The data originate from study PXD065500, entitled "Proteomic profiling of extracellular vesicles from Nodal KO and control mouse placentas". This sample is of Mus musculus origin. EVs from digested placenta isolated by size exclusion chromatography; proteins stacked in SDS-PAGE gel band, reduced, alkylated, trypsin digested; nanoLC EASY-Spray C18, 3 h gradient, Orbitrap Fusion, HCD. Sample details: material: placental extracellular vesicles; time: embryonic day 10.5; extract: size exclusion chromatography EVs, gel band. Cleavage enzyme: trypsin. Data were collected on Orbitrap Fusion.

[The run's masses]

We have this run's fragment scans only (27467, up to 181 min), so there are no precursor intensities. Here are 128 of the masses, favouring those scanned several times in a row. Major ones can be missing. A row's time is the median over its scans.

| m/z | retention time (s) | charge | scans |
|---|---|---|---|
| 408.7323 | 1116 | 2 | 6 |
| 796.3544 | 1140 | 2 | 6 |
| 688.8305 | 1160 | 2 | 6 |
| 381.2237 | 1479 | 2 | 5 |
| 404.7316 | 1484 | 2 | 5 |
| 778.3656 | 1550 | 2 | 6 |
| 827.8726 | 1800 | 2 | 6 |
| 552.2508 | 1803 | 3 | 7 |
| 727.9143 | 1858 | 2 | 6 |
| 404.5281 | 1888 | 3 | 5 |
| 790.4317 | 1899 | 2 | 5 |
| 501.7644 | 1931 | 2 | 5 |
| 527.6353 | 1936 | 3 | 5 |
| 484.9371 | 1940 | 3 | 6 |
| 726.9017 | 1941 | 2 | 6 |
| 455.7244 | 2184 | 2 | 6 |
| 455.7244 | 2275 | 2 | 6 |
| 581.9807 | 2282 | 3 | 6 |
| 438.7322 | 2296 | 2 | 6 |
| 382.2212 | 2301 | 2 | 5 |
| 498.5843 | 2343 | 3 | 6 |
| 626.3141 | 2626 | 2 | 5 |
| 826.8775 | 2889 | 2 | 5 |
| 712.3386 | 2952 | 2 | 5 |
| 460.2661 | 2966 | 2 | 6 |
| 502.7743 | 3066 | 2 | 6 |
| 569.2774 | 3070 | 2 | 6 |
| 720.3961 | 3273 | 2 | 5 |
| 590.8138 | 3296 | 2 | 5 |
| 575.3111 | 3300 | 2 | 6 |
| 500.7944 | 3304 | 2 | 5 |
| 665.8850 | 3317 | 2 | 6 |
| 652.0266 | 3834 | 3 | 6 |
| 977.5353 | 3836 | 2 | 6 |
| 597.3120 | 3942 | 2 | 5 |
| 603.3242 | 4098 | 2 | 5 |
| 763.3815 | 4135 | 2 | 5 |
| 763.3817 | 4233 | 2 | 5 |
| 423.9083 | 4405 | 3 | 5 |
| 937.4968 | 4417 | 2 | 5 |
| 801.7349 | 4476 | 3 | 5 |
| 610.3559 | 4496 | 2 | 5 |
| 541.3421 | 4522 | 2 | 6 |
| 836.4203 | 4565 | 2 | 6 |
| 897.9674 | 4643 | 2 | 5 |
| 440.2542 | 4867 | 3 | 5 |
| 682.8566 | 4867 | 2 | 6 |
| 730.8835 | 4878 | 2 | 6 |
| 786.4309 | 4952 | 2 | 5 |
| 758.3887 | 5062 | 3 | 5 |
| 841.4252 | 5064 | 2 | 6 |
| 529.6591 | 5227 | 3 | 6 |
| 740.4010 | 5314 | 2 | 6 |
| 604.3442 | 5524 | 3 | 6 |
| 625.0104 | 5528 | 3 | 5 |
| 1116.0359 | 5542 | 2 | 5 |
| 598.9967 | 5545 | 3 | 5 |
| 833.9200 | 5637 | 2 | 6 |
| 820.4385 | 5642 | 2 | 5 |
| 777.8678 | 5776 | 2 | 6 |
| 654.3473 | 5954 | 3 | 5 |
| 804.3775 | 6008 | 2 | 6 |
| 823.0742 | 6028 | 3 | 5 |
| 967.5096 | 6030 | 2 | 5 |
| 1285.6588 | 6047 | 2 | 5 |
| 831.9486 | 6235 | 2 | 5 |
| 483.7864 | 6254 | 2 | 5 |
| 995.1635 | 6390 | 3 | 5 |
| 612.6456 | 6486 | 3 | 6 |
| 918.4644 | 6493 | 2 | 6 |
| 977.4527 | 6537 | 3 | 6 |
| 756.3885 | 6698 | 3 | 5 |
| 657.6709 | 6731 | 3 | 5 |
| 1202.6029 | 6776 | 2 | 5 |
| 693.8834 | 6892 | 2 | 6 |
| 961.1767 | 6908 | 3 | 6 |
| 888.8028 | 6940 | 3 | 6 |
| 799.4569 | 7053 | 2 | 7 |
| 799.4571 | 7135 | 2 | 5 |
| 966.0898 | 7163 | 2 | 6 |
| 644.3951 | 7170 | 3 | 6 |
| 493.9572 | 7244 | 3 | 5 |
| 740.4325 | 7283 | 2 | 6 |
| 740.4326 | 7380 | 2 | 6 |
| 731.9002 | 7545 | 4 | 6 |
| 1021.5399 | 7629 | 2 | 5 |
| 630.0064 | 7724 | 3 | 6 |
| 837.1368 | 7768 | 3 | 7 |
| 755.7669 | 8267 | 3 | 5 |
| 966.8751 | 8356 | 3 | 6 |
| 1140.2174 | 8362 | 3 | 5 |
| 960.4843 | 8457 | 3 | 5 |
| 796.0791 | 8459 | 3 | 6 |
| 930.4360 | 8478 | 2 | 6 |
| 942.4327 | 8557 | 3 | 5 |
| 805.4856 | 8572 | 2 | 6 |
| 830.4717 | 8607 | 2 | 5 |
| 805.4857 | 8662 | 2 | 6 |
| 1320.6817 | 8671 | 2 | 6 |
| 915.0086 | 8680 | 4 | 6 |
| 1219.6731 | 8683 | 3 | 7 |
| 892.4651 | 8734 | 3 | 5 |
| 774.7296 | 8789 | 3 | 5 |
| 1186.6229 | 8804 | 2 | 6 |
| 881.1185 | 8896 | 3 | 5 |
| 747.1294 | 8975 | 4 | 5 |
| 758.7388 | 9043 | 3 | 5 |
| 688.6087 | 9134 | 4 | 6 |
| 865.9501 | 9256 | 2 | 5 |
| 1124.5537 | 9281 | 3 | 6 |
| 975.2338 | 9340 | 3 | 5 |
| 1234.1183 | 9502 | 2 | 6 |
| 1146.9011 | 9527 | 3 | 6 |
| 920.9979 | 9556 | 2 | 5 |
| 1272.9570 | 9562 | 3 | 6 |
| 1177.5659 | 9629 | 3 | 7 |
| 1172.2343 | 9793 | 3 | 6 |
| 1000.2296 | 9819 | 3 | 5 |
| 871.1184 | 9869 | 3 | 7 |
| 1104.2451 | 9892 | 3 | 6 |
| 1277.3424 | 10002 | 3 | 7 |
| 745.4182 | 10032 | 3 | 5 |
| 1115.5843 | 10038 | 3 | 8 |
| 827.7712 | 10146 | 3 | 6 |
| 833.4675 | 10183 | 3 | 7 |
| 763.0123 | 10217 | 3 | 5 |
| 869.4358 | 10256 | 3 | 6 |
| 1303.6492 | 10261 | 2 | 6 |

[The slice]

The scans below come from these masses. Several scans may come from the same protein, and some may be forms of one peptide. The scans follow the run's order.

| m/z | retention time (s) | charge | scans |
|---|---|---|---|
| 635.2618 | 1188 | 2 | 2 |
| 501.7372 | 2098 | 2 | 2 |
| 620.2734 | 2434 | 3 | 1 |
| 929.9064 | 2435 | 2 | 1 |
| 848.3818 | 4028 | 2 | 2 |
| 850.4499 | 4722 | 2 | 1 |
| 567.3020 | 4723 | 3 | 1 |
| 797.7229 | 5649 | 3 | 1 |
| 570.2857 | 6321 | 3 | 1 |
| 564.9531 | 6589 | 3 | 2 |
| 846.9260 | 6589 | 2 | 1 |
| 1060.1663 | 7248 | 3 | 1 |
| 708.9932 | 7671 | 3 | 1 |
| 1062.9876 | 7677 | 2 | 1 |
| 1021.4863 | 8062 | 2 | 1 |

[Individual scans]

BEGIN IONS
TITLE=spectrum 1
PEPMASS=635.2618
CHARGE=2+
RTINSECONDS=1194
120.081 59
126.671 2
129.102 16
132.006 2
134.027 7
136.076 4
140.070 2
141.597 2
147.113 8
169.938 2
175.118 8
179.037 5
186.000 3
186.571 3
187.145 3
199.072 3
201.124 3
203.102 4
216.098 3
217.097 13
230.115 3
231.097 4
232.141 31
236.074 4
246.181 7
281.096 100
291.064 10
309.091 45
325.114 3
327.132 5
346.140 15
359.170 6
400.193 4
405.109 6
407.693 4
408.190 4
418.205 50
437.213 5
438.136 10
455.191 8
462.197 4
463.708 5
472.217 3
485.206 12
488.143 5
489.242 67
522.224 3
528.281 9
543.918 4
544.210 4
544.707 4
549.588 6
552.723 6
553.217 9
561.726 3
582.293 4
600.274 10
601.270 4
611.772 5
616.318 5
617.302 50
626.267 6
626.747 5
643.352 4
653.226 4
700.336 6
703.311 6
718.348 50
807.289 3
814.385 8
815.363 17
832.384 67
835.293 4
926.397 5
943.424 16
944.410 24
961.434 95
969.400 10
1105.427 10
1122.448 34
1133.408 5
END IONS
Potential peptides:
1) FC[+58.0055]ENTQAGEGR (90%)
Matched peaks: immonium F = 120.081; y1 = 175.118; internal-NT = 216.098; internal-TQ = 230.115; y2 = 232.141; a2 = 281.096; internal-C[+58.0055]E = 291.064; b2 = 309.091; y4-H2O = 400.193; internal-C[+58.0055]EN = 405.109; y8-H2O²⁺ = 407.693; y8-NH3²⁺ = 408.190; y4 = 418.205; b3 = 438.136; y5-NH3 = 472.217; y5 = 489.242; y10-H2O²⁺ = 552.723; y10-NH3²⁺ = 553.217; y10²⁺ = 561.726; y6-NH3 = 600.274; y6-NH3 isotope = 601.270; y6 = 617.302; precursor-NH3²⁺ = 626.747; b5 = 653.226; y7-H2O = 700.336; y7 = 718.348; y8-H2O = 814.385; y8-NH3 = 815.363; y8 = 832.384; b7-NH3 = 835.293; y9-H2O = 943.424; y9-NH3 = 944.410; y9 = 961.434; y10-NH3 = 1105.427; y10 = 1122.448

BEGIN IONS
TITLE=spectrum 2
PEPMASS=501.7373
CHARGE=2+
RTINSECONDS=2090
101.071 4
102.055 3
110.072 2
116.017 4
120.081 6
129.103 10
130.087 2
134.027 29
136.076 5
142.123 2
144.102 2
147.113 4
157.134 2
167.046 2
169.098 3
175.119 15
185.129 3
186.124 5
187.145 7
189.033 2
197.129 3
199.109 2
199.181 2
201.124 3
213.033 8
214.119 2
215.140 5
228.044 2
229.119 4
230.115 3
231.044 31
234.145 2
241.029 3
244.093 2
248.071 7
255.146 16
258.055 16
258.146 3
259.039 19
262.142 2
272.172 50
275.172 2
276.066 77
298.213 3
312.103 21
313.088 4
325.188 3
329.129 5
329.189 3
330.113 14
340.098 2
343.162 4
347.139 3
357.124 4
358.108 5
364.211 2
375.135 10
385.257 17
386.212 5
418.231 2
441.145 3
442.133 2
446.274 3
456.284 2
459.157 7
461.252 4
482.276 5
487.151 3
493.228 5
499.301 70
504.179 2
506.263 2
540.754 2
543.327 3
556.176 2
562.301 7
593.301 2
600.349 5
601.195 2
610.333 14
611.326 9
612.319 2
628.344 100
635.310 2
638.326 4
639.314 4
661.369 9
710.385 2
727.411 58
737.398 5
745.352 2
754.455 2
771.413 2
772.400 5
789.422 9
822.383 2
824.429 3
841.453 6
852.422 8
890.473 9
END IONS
Potential peptides:
1) C[+58.0055]NVENLPR (90%)
Matched peaks: immonium E = 102.055; a1 = 134.027; y1 = 175.119; internal-NV-CO = 186.124; internal-VE-CO = 201.124; internal-NV = 214.119; internal-VE = 229.119; internal-EN = 244.093; a2 = 248.071; y2-NH3 = 255.146; b2-H2O = 258.055; b2-NH3 = 259.039; y2 = 272.172; b2 = 276.066; internal-NLP = 325.188; internal-NVE = 343.162; a3 = 347.139; b3-H2O = 357.124; b3-NH3 = 358.108; y6²⁺ = 364.211; b3 = 375.135; y3 = 385.257; y4-NH3 = 482.276; b4-NH3 = 487.151; precursor-NH3²⁺ = 493.228; y4 = 499.301; b4 = 504.179; b5-NH3 = 601.195; y5-H2O = 610.333; y5-H2O isotope = 611.326; y5-H2O 2nd isotope = 612.319; y5 = 628.344; y6-NH3 = 710.385; y6 = 727.411; y7-NH3 = 824.429; y7 = 841.453

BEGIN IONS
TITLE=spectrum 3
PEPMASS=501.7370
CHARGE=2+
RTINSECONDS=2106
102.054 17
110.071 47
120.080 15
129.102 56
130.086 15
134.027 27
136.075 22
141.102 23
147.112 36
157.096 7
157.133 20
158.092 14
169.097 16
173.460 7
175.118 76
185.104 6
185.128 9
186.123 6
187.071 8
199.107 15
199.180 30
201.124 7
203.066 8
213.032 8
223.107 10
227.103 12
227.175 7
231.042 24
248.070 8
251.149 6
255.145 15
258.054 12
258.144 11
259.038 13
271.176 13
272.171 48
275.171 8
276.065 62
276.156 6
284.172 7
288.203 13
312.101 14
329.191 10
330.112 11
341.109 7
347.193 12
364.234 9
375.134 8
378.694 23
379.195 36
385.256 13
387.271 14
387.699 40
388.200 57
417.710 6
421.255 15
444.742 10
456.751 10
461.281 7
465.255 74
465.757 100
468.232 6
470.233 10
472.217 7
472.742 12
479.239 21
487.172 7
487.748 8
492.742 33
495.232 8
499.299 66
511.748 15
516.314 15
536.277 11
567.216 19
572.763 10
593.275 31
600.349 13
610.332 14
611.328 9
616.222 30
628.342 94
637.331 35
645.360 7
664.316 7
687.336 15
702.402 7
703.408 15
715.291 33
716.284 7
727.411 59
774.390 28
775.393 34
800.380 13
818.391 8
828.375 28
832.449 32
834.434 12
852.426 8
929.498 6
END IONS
Same precursor as scan 2 and at about the same time. Shared peaks include that scan's b2, b3, y1, y2, y3, y4, y5 and y6.
Potential peptides:
1) C[+58.0055]NVENLPR (90%)
Matched peaks: immonium E = 102.054; a1 = 134.027; y1-NH3 = 158.092; y1 = 175.118; a2 = 248.070; y2-NH3 = 255.145; b2-H2O = 258.054; b2-NH3 = 259.038; y2 = 272.171; b2 = 276.065; b3 = 375.134; y3 = 385.256; y4 = 499.299; y5-H2O = 610.332; y5-H2O isotope = 611.328; y5 = 628.342; y6 = 727.411

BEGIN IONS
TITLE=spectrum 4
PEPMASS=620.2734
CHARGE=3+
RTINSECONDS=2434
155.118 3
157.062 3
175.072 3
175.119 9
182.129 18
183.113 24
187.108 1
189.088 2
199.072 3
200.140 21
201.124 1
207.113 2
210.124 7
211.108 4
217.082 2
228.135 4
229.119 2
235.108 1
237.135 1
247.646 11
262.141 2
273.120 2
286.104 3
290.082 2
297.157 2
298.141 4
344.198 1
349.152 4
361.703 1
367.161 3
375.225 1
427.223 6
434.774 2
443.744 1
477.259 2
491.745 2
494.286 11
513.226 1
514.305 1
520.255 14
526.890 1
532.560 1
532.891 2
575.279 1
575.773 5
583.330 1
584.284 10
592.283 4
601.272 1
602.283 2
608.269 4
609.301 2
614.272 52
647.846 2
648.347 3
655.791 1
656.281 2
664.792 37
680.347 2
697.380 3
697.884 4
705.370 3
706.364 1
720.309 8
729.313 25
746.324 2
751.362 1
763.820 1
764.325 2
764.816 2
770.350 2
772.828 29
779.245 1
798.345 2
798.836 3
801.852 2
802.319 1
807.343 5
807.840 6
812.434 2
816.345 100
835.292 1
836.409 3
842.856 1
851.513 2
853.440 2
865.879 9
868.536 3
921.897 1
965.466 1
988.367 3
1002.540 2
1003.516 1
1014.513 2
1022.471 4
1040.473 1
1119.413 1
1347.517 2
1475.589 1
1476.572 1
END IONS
Potential peptides:
1) QVSSEC[+58.0055]QGEMLDYRR (90%)
Matched peaks: internal-SS-H2O = 157.062; internal-SS = 175.072; y1 = 175.119; internal-VS = 187.108; internal-SE-CO = 189.088; internal-SE-H2O = 199.072; a2 = 200.140; internal-LD-CO = 201.124; b2-H2O = 210.124; b2-NH3 = 211.108; internal-SE = 217.082; b2 = 228.135; internal-LD = 229.119; y3²⁺ = 247.646; internal-C[+58.0055]Q = 290.082; b3-H2O = 297.157; b3-NH3 = 298.141; y5²⁺ = 361.703; y6²⁺ = 427.223; y3-NH3 = 477.259; y7²⁺ = 491.745; y3 = 494.286; y8²⁺ = 520.255; y9-H2O²⁺ = 575.279; y9-NH3²⁺ = 575.773; y9²⁺ = 584.284; y4-NH3 = 592.283; precursor-H2O³⁺ = 614.272; y10-H2O²⁺ = 655.791; y10-NH3²⁺ = 656.281; y10²⁺ = 664.792; y5-NH3 = 705.370; y5-NH3 isotope = 706.364; y11-H2O²⁺ = 720.309; y11²⁺ = 729.313; y12-H2O²⁺ = 763.820; y12²⁺ = 772.828; y13-H2O²⁺ = 807.343; y13-NH3²⁺ = 807.840; y13²⁺ = 816.345; y6-NH3 = 836.409; b14²⁺ = 842.856; y6 = 853.440; y14²⁺ = 865.879; b9-H2O = 988.367; y8-NH3 = 1022.471; b10-H2O = 1119.413; b12-H2O = 1347.517

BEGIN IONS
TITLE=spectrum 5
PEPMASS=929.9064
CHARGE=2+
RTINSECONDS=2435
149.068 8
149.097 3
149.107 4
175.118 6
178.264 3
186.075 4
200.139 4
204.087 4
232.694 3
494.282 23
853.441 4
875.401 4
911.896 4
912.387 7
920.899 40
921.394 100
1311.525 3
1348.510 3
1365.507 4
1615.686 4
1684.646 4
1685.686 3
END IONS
Same neutral mass as scan 4, in a different charge state and at about the same time. Shared peaks include scan 4's y1, y3 and y6.
Potential peptides:
1) QVSSEC[+58.0055]QGEMLDYRR (60%)
Matched peaks: y1 = 175.118; a2 = 200.139; y3 = 494.282; y6 = 853.441; precursor-H2O²⁺ = 920.899; precursor-NH3²⁺ = 921.394; y10-NH3 = 1311.525; b12-NH3 = 1348.510; b12 = 1365.507; b14 = 1684.646

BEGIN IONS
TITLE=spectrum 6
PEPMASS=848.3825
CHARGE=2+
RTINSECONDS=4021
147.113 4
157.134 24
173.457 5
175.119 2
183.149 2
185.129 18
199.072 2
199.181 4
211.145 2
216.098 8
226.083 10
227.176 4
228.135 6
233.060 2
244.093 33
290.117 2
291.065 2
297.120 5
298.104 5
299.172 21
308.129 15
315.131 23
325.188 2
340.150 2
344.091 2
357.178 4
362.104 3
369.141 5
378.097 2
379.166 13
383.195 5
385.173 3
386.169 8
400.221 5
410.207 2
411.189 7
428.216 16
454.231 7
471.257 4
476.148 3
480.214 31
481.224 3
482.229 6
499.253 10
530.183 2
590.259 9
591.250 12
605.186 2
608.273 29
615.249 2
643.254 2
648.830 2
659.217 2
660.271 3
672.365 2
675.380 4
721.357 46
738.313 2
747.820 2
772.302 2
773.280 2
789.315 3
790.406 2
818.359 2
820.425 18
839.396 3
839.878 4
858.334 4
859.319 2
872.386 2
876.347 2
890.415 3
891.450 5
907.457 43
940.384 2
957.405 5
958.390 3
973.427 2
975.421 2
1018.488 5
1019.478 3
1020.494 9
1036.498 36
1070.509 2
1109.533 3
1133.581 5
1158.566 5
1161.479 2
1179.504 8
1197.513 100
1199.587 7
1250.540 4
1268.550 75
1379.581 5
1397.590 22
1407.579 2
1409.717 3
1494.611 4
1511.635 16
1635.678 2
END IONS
Potential peptides:
1) ALNEAC[+58.0055]ESVIQTAC[+58.0055]K (90%)
Matched peaks: y1 = 147.113; a2 = 157.134; b2 = 185.129; internal-NE-CO = 216.098; internal-NE-H2O = 226.083; internal-LN = 228.135; internal-AC[+58.0055] = 233.060; internal-NE = 244.093; y2-H2O = 290.117; internal-C[+58.0055]E = 291.065; internal-NEA-H2O = 297.120; b3 = 299.172; y2 = 308.129; internal-NEA = 315.131; internal-EAC[+58.0055]-H2O = 344.091; internal-LNE = 357.178; internal-EAC[+58.0055] = 362.104; internal-C[+58.0055]ES = 378.097; y3 = 379.166; a4 = 400.221; b4-H2O = 410.207; b4-NH3 = 411.189; b4 = 428.216; y8²⁺ = 454.231; a5 = 471.257; internal-NEAC[+58.0055] = 476.148; y4 = 480.214; y4 isotope = 481.224; b5-NH3 = 482.229; b5 = 499.253; y5-H2O = 590.259; y5-NH3 = 591.250; y5 = 608.273; b6 = 660.271; y6 = 721.357; y13-NH3²⁺ = 747.820; b7 = 789.315; y7 = 820.425; precursor-NH3²⁺ = 839.878; b8-H2O = 858.334; b8-NH3 = 859.319; b8 = 876.347; y8 = 907.457; b9-H2O = 957.405; b9-NH3 = 958.390; b9 = 975.421; y9-H2O = 1018.488; y9-NH3 = 1019.478; y9 = 1036.498; y10-H2O = 1179.504; y10 = 1197.513; y11-H2O = 1250.540; y11 = 1268.550; y12-H2O = 1379.581; y12 = 1397.590; y13-NH3 = 1494.611; y13 = 1511.635

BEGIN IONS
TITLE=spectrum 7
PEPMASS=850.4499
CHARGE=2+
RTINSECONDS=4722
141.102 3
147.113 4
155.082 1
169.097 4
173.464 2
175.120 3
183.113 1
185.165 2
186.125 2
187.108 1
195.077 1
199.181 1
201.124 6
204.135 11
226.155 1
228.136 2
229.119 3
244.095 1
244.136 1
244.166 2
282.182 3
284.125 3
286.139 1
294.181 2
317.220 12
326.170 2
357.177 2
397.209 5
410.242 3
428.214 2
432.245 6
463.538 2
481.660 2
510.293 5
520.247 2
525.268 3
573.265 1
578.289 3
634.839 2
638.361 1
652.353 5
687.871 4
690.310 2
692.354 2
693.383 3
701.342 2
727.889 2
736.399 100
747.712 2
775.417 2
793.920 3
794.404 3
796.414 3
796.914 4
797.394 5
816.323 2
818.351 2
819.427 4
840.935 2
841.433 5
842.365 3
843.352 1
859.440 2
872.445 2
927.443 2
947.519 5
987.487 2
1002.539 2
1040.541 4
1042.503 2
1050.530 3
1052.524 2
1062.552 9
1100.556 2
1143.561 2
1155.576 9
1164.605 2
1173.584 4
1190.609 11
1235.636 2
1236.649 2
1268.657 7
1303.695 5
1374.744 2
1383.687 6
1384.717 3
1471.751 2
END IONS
Potential peptides:
1) LDPALQDKC[+58.0055]LIDLGK (90%)
Matched peaks: internal-PA-CO = 141.102; y1 = 147.113; internal-PA = 169.097; y2-H2O = 186.125; y2-NH3 = 187.108; a2 = 201.124; y2 = 204.135; b2 = 229.119; internal-QD = 244.095; internal-PAL = 282.182; internal-DPA = 284.125; internal-DLG = 286.139; y3 = 317.220; b3 = 326.170; internal-LQD = 357.177; b4 = 397.209; internal-PALQ = 410.242; internal-ALQD = 428.214; y4 = 432.245; b5 = 510.293; internal-PALQD = 525.268; b10²⁺ = 578.289; b11²⁺ = 634.839; b6 = 638.361; y11²⁺ = 652.353; y12²⁺ = 687.871; b12²⁺ = 692.354; y13-NH3²⁺ = 727.889; y13²⁺ = 736.399; y14²⁺ = 793.920; y7 = 819.427; precursor-H2O²⁺ = 841.433; y8 = 947.519; b9 = 1042.503; y9 = 1062.552; b10 = 1155.576; y10-NH3 = 1173.584; y10 = 1190.609; b11 = 1268.657; y11 = 1303.695; y12 = 1374.744; b12 = 1383.687

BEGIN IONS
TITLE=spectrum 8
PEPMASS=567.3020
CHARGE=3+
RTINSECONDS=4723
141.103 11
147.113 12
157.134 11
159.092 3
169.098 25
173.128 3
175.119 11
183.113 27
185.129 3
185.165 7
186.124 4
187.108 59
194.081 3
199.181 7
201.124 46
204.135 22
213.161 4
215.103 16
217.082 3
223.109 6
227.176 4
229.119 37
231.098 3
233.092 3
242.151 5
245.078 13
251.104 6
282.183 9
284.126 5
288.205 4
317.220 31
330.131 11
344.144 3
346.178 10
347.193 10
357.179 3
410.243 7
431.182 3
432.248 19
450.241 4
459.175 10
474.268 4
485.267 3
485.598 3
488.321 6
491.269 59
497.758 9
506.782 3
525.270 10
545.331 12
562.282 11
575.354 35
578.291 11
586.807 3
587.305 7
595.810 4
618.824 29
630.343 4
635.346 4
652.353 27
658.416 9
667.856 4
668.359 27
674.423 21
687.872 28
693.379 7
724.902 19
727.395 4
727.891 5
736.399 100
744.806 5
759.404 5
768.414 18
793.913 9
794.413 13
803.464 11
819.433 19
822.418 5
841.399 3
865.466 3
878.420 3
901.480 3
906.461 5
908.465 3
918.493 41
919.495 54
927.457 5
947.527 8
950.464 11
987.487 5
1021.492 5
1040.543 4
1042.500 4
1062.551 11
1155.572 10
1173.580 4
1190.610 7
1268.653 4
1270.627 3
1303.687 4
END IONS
Same neutral mass as scan 7, at another charge and at about the same time. The peaks in common include that scan's y8, y9, y10, y11, y11²⁺, y12²⁺, y13²⁺ and y14²⁺.
Potential peptides:
1) LDPALQDKC[+58.0055]LIDLGK (90%)
Matched peaks: internal-PA-CO = 141.103; y1 = 147.113; internal-AL-CO = 157.134; internal-PA = 169.098; internal-AL = 185.129; y2-H2O = 186.124; y2-NH3 = 187.108; internal-LI-CO = 199.181; a2 = 201.124; y2 = 204.135; internal-LI = 227.176; b2 = 229.119; internal-LQ = 242.151; internal-PAL = 282.183; internal-DPA = 284.126; y3 = 317.220; internal-LQD = 357.179; internal-PALQ = 410.243; y4 = 432.248; y8²⁺ = 474.268; internal-LQDK = 485.267; y13³⁺ = 491.269; internal-PALQD = 525.270; y5 = 545.331; b10²⁺ = 578.291; y10-H2O²⁺ = 586.807; y10²⁺ = 595.810; y11²⁺ = 652.353; y6 = 658.416; y12²⁺ = 687.872; y13-H2O²⁺ = 727.395; y13-NH3²⁺ = 727.891; y13²⁺ = 736.399; y14²⁺ = 793.913; y14²⁺ isotope = 794.413; y7 = 819.433; y8 = 947.527; b9 = 1042.500; y9 = 1062.551; b10 = 1155.572; y10-NH3 = 1173.580; y10 = 1190.610; b11 = 1268.653; y11 = 1303.687

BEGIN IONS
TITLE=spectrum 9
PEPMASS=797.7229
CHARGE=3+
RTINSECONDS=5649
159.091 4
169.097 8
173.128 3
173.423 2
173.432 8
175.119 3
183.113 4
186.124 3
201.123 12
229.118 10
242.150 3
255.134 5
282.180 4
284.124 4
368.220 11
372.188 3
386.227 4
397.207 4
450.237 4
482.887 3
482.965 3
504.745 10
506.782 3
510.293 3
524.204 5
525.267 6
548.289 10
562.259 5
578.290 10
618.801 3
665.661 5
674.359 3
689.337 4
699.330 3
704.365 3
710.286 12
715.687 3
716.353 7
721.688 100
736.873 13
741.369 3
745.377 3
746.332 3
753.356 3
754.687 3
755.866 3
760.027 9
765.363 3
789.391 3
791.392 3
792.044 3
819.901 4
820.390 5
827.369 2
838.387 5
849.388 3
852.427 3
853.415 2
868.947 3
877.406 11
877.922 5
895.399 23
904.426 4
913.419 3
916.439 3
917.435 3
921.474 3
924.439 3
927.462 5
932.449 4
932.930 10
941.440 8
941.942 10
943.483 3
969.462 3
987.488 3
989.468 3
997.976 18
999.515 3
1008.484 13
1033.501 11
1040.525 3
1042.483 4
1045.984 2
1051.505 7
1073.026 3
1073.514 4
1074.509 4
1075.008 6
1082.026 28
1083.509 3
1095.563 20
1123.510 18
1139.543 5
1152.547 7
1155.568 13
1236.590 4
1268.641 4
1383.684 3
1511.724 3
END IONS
Relative to scan 7, the neutral mass is about 691.26 Da heavier. Shared peaks include that scan's b2, b4, b5, b9, b10, b10²⁺, b11 and b12. Shifted by that mass, divided by the ion's charge: that scan's y1 to 838.387 (y6 here), y2 to 895.399 (y7 here), y3 to 1008.484 (y8 here), y4 to 1123.510 (y9 here), y11²⁺ to 997.976 (y16²⁺ here).
Potential peptides:
1) LDPALQDKC[+58.0055]LIDLGKWC[+58.0055]SEK (90%)
Matched peaks: immonium W = 159.091; internal-PA = 169.097; internal-GK = 186.124; a2 = 201.123; b2 = 229.118; internal-LQ = 242.150; internal-PAL = 282.180; internal-DPA = 284.124; internal-QDK = 372.188; b4 = 397.207; y8²⁺ = 504.745; b5 = 510.293; y4 = 524.204; internal-PALQD = 525.267; y9²⁺ = 562.259; b10²⁺ = 578.290; y10²⁺ = 618.801; y17³⁺ = 689.337; y5 = 710.286; y18³⁺ = 721.688; y19³⁺ = 760.027; precursor-NH3³⁺ = 792.044; y13²⁺ = 819.901; y13²⁺ isotope = 820.390; y6 = 838.387; y14²⁺ = 877.406; y14²⁺ isotope = 877.922; y7 = 895.399; y15-NH3²⁺ = 932.930; y15²⁺ = 941.440; y15²⁺ isotope = 941.942; y16-NH3²⁺ = 989.468; y16²⁺ = 997.976; y8 = 1008.484; y17²⁺ = 1033.501; b9 = 1042.483; y18-H2O²⁺ = 1073.026; y18-NH3²⁺ = 1073.514; y18²⁺ = 1082.026; y9 = 1123.510; y19²⁺ = 1139.543; b10 = 1155.568; y10 = 1236.590; b11 = 1268.641; b12 = 1383.684

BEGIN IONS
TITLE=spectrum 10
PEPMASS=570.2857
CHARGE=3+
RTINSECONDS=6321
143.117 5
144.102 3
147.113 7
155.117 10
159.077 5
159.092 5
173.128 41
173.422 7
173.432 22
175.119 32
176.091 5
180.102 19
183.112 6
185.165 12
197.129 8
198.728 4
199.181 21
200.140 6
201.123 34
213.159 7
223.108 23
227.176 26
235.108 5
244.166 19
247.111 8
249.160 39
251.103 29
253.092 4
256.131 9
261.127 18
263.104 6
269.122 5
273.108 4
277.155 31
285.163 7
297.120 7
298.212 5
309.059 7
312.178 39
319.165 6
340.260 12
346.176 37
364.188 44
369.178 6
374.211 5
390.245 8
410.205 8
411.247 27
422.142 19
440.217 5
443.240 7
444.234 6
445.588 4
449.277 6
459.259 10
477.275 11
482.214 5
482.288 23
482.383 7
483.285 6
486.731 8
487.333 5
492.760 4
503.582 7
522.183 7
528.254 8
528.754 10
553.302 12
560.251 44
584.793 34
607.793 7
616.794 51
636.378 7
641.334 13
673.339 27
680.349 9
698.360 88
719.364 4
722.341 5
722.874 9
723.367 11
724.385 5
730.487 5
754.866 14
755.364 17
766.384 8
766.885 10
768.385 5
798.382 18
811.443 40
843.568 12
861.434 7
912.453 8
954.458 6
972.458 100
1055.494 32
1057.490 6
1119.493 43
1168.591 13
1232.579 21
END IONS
Potential peptides:
1) LSYLLM[+15.9949]C[+58.0055]LESAVHR (90%)
Matched peaks: internal-SA = 159.077; a2 = 173.128; y1 = 175.119; b2-H2O = 183.112; internal-LL-CO = 199.181; b2 = 201.123; internal-SY-CO = 223.108; internal-LL = 227.176; internal-YL-CO = 249.160; internal-SY = 251.103; internal-LM[+15.9949] = 261.127; internal-YL = 277.155; y5²⁺ = 285.163; internal-M[+15.9949]C[+58.0055] = 309.059; y2 = 312.178; b3-H2O = 346.176; b3 = 364.188; internal-LLM[+15.9949] = 374.211; internal-YLL = 390.245; y3 = 411.247; internal-LM[+15.9949]C[+58.0055] = 422.142; a4 = 449.277; b4-H2O = 459.259; b4 = 477.275; y4 = 482.288; y4 isotope = 483.285; y8²⁺ = 486.731; y12³⁺ = 503.582; y9-CH4SO²⁺ = 528.254; y9-CH4SO²⁺ isotope = 528.754; y9²⁺ = 560.251; y10-CH4SO²⁺ = 584.793; y10-H2O²⁺ = 607.793; y10²⁺ = 616.794; y11-CH4SO²⁺ = 641.334; y11²⁺ = 673.339; y6-H2O = 680.349; y6 = 698.360; y12-CH4SO²⁺ = 722.874; y12-CH4SO²⁺ isotope = 723.367; y12²⁺ = 754.866; y12²⁺ isotope = 755.364; y13-CH4SO²⁺ = 766.384; y13-CH4SO²⁺ isotope = 766.885; y13²⁺ = 798.382; y7 = 811.443; y8 = 972.458; y9-CH4SO = 1055.494; y9 = 1119.493; y10-CH4SO = 1168.591; y10 = 1232.579

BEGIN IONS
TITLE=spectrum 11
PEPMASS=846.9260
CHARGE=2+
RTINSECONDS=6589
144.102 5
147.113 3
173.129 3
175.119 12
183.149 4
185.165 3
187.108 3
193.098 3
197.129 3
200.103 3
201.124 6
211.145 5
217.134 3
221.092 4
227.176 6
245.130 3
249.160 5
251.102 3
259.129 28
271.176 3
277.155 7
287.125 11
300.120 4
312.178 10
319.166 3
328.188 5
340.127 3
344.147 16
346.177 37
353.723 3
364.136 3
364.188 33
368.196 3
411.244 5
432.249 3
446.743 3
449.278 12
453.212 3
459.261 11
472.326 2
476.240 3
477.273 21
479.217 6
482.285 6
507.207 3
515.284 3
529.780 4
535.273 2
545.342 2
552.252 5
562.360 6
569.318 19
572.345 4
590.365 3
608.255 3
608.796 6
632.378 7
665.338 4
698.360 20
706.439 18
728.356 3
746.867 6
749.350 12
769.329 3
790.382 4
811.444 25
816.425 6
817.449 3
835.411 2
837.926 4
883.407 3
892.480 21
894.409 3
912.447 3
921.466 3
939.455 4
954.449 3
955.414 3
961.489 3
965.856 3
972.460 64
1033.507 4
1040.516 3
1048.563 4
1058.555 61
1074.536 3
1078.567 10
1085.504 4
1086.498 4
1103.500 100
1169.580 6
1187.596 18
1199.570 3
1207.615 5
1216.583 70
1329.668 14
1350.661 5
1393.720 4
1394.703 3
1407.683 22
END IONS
Compared with scan 10, this peptide measures about 16.00 Da lighter. Recurring here: that scan's b4, y1, y2, y3, y4, y6, y7 and y8. Moved by the same mass, divided by the ion's charge: that scan's y9 to 1103.500, y9²⁺ to 552.252, y10 to 1216.583, y10²⁺ to 608.796, y11²⁺ to 665.338.
Potential peptides:
1) LSYLLMC[+58.0055]LESAVHR (90%)
Matched peaks: a2 = 173.129; y1 = 175.119; b2 = 201.124; internal-LM-CO = 217.134; internal-LL = 227.176; internal-LM = 245.130; internal-YL-CO = 249.160; internal-SY = 251.102; internal-YL = 277.155; y2 = 312.178; b3-H2O = 346.177; b3 = 364.188; y3 = 411.244; a4 = 449.278; b4-H2O = 459.261; b4 = 477.273; y4 = 482.285; y9²⁺ = 552.252; y5 = 569.318; b5-H2O = 572.345; y10²⁺ = 608.796; y11²⁺ = 665.338; y6 = 698.360; y12²⁺ = 746.867; y13²⁺ = 790.382; y7 = 811.444; precursor-H2O²⁺ = 837.926; y8-H2O = 954.449; y8 = 972.460; y9 = 1103.500; y10 = 1216.583; y11 = 1329.668

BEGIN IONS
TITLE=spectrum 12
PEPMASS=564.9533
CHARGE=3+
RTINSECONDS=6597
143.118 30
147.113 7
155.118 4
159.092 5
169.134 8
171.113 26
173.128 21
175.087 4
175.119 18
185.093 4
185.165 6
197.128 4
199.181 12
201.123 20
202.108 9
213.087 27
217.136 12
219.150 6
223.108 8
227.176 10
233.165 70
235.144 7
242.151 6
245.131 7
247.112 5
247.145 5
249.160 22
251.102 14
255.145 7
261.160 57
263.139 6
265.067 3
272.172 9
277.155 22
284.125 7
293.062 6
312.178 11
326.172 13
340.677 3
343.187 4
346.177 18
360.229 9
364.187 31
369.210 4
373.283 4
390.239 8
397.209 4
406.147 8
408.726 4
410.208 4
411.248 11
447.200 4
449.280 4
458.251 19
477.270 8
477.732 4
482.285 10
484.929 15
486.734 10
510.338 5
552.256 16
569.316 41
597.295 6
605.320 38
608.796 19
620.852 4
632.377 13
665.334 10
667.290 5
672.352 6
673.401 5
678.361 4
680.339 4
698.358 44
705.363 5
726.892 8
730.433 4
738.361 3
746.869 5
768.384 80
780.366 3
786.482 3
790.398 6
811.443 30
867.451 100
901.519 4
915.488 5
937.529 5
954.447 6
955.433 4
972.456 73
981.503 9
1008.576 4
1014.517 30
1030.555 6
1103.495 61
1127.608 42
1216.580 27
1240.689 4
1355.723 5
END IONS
Same neutral mass as scan 11, in a different charge state and at about the same time. Shared peaks include scan 11's y7, y8, y9, y9²⁺, y10, y10²⁺, y11²⁺ and y12²⁺.
Potential peptides:
1) LSYLLMC[+58.0055]LESAVHR (90%)
Matched peaks: a2 = 173.128; y1 = 175.119; b2 = 201.123; y2 = 312.178; y6-H2O²⁺ = 340.677; b3-H2O = 346.177; b3 = 364.187; internal-YLL = 390.239; internal-LMC[+58.0055] = 406.147; y3 = 411.248; a4 = 449.280; b4 = 477.270; y8-H2O²⁺ = 477.732; y4 = 482.285; y8²⁺ = 486.734; y9²⁺ = 552.256; y5 = 569.316; y10²⁺ = 608.796; y11²⁺ = 665.334; y6-H2O = 680.339; y6 = 698.358; y12-NH3²⁺ = 738.361; y12²⁺ = 746.869; y7 = 811.443; y8-H2O = 954.447; y8-NH3 = 955.433; y8 = 972.456; y9 = 1103.495; y10 = 1216.580
Likely also present: GLAPDLPEDLYHLIK (3+, m/z 565.31): y1 = 147.113; b2 = 171.113; b3 = 242.151; y3 = 373.283; y4 = 510.338; y5 = 673.401; y6 = 786.482; y7 = 901.519; y8 = 1030.555; y9 = 1127.608; y10 = 1240.689; y11 = 1355.723

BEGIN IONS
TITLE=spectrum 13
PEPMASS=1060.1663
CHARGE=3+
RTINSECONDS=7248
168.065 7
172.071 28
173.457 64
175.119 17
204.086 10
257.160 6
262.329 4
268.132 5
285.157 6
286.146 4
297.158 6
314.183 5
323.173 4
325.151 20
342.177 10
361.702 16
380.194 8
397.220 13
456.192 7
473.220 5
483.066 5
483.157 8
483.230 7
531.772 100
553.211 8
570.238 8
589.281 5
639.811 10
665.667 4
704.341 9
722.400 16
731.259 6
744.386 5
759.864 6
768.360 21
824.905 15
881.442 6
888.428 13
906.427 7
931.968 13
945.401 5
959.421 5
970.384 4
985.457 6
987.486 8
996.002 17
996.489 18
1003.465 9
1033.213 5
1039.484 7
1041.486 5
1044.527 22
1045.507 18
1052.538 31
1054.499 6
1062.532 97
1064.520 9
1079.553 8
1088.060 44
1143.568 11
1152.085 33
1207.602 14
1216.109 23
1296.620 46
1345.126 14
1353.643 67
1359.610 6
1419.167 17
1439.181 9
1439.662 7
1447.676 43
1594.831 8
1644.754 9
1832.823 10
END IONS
Potential peptides:
1) GNLGMNC[+58.0055]QQALQTLIQETDPGADYRIDR (90%)
Matched peaks: b2 = 172.071; y1 = 175.119; a3 = 257.160; b3-NH3 = 268.132; b3 = 285.157; a4 = 314.183; b4-NH3 = 325.151; b4 = 342.177; y5²⁺ = 361.702; b5-NH3 = 456.192; b5 = 473.220; y9²⁺ = 531.772; b6-NH3 = 570.238; y10²⁺ = 589.281; y11²⁺ = 639.811; y12²⁺ = 704.341; y5 = 722.400; b7-NH3 = 731.259; y13²⁺ = 768.360; y14²⁺ = 824.905; y15²⁺ = 881.442; y16²⁺ = 931.968; y17-NH3²⁺ = 987.486; y17²⁺ = 996.002; y17²⁺ isotope = 996.489; y9-H2O = 1044.527; y9-NH3 = 1045.507; y18²⁺ = 1052.538; precursor-NH3³⁺ = 1054.499; y9 = 1062.532; y19-NH3²⁺ = 1079.553; y19²⁺ = 1088.060; y20-NH3²⁺ = 1143.568; y20²⁺ = 1152.085; y21-NH3²⁺ = 1207.602; y21²⁺ = 1216.109; y22²⁺ = 1296.620; y23-NH3²⁺ = 1345.126; y23²⁺ = 1353.643; y24²⁺ = 1419.167; y25-NH3²⁺ = 1439.181; y25-NH3²⁺ isotope = 1439.662; y25²⁺ = 1447.676

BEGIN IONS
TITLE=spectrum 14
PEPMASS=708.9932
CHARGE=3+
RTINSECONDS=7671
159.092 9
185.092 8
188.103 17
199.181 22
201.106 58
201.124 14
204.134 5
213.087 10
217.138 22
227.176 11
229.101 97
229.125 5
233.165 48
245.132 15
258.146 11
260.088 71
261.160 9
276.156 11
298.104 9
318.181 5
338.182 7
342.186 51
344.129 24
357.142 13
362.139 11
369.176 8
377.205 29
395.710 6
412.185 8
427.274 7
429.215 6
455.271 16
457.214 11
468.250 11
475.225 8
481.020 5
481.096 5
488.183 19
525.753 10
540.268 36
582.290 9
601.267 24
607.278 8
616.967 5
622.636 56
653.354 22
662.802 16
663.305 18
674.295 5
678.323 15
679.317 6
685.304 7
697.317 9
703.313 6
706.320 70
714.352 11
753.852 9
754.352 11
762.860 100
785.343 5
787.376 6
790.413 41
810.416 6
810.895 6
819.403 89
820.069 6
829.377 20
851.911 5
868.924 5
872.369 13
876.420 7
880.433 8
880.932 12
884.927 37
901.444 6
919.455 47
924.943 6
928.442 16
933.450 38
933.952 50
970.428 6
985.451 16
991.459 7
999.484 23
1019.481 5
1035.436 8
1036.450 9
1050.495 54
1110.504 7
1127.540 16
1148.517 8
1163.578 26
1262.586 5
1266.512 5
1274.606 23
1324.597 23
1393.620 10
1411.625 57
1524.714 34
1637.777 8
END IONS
Potential peptides:
1) SGDPMILSC[+58.0055]LMEHLYTEK (90%)
Matched peaks: internal-DP-CO = 185.092; internal-IL-CO = 199.181; internal-PM-CO = 201.106; internal-LS = 201.124; internal-DP = 213.087; internal-MI-CO = 217.138; internal-IL = 227.176; internal-PM = 229.101; internal-MI = 245.132; y2-H2O = 258.146; b3 = 260.088; y2 = 276.156; internal-PMI = 342.186; internal-DPM = 344.129; b4 = 357.142; internal-LSC[+58.0055] = 362.139; y3 = 377.205; y6²⁺ = 395.710; internal-PMIL = 455.271; internal-DPMI = 457.214; internal-ILSC[+58.0055] = 475.225; b5 = 488.183; y8²⁺ = 525.753; y4 = 540.268; y9²⁺ = 582.290; b6 = 601.267; y15³⁺ = 622.636; y5 = 653.354; y10²⁺ = 662.802; y10²⁺ isotope = 663.305; y11-H2O²⁺ = 697.317; internal-PMILSC[+58.0055] = 703.313; y11²⁺ = 706.320; b7 = 714.352; y12-H2O²⁺ = 753.852; y12-NH3²⁺ = 754.352; y12²⁺ = 762.860; y6 = 790.413; y13-NH3²⁺ = 810.895; y13²⁺ = 819.403; y14²⁺ = 884.927; y7-H2O = 901.444; y7 = 919.455; y15-NH3²⁺ = 924.943; y15²⁺ = 933.450; y15²⁺ isotope = 933.952; y17²⁺ = 1019.481; y8 = 1050.495; y9 = 1163.578; y10 = 1324.597; y11-H2O = 1393.620; y11 = 1411.625; y12 = 1524.714

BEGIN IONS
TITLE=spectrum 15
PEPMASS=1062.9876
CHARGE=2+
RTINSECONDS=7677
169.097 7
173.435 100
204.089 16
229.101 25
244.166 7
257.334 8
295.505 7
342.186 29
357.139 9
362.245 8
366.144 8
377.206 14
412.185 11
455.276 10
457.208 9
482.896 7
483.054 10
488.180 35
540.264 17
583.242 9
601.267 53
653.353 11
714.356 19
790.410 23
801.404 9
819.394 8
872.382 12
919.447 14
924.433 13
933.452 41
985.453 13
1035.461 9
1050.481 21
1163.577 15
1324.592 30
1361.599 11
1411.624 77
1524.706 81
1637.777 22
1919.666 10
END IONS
Same neutral mass as scan 14, in a different charge state and at about the same time. Recurring here: that scan's y7, y8, y9, y10, y11, y12, y13²⁺ and y15²⁺.
Potential peptides:
1) SGDPMILSC[+58.0055]LMEHLYTEK (90%)
Matched peaks: internal-PM = 229.101; internal-PMI = 342.186; b4 = 357.139; y3 = 377.206; internal-DPMI = 457.208; b5 = 488.180; y4 = 540.264; b6-H2O = 583.242; b6 = 601.267; y5 = 653.353; b7 = 714.356; y6 = 790.410; b8 = 801.404; y13²⁺ = 819.394; y7 = 919.447; y15-H2O²⁺ = 924.433; y15²⁺ = 933.452; y8 = 1050.481; y9 = 1163.577; y10 = 1324.592; y11 = 1411.624; y12 = 1524.706; y13 = 1637.777

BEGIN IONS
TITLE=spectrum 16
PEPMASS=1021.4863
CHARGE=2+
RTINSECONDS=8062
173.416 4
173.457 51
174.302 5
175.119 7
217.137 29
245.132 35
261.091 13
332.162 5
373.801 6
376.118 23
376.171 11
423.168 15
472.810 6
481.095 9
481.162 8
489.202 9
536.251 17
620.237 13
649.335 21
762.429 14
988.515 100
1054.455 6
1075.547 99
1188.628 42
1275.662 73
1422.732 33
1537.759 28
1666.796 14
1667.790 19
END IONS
Potential peptides:
1) MLMEDFSLSPEIILSC[+58.0055]R (90%)
Matched peaks: y1 = 175.119; a2 = 217.137; b2 = 245.132; internal-ME = 261.091; internal-MED = 376.118; b3 = 376.171; y3 = 423.168; internal-LMED = 489.202; y4 = 536.251; b5 = 620.237; y5 = 649.335; y8 = 988.515; b9 = 1054.455; y9 = 1075.547; y10 = 1188.628; y11 = 1275.662; y12 = 1422.732; y13 = 1537.759; y14 = 1666.796; y14 isotope = 1667.790

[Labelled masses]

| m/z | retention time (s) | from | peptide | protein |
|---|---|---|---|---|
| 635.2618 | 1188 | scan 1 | FC[+58.0055]ENTQAGEGR | Glg1 |
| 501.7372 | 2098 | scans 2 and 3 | C[+58.0055]NVENLPR | Glg1 |
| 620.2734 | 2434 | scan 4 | QVSSEC[+58.0055]QGEMLDYRR | Glg1 |
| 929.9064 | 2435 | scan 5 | QVSSEC[+58.0055]QGEMLDYRR (uncertain) | Glg1, if the peptide is right |
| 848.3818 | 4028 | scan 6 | ALNEAC[+58.0055]ESVIQTAC[+58.0055]K | Glg1 |
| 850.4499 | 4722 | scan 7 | LDPALQDKC[+58.0055]LIDLGK | Glg1 |
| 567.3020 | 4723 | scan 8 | LDPALQDKC[+58.0055]LIDLGK | Glg1 |
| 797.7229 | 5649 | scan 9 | LDPALQDKC[+58.0055]LIDLGKWC[+58.0055]SEK | Glg1 |
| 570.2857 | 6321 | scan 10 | LSYLLM[+15.9949]C[+58.0055]LESAVHR | Glg1 |
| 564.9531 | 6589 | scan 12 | LSYLLMC[+58.0055]LESAVHR | Glg1 |
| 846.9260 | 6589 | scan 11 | LSYLLMC[+58.0055]LESAVHR | Glg1 |
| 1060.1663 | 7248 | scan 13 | GNLGMNC[+58.0055]QQALQTLIQETDPGADYRIDR | Glg1 |
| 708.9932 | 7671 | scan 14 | SGDPMILSC[+58.0055]LMEHLYTEK | Glg1 |
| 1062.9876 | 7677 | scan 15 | SGDPMILSC[+58.0055]LMEHLYTEK | Glg1 |
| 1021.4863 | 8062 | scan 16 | MLMEDFSLSPEIILSC[+58.0055]R | Glg1 |

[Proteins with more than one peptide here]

- Scans 1, 2, 3, 4, 6, 7, 8, 9, 10, 11, 12, 13, 14, 15 and 16: 10 peptides of Golgi apparatus protein 1 (Glg1, Q61543). These scans cover residues 319-329, 381-388, 394-407, 410-441, 470-512, 516-533 and 627-646 of its 1175 residues. Scan 5 may belong here too.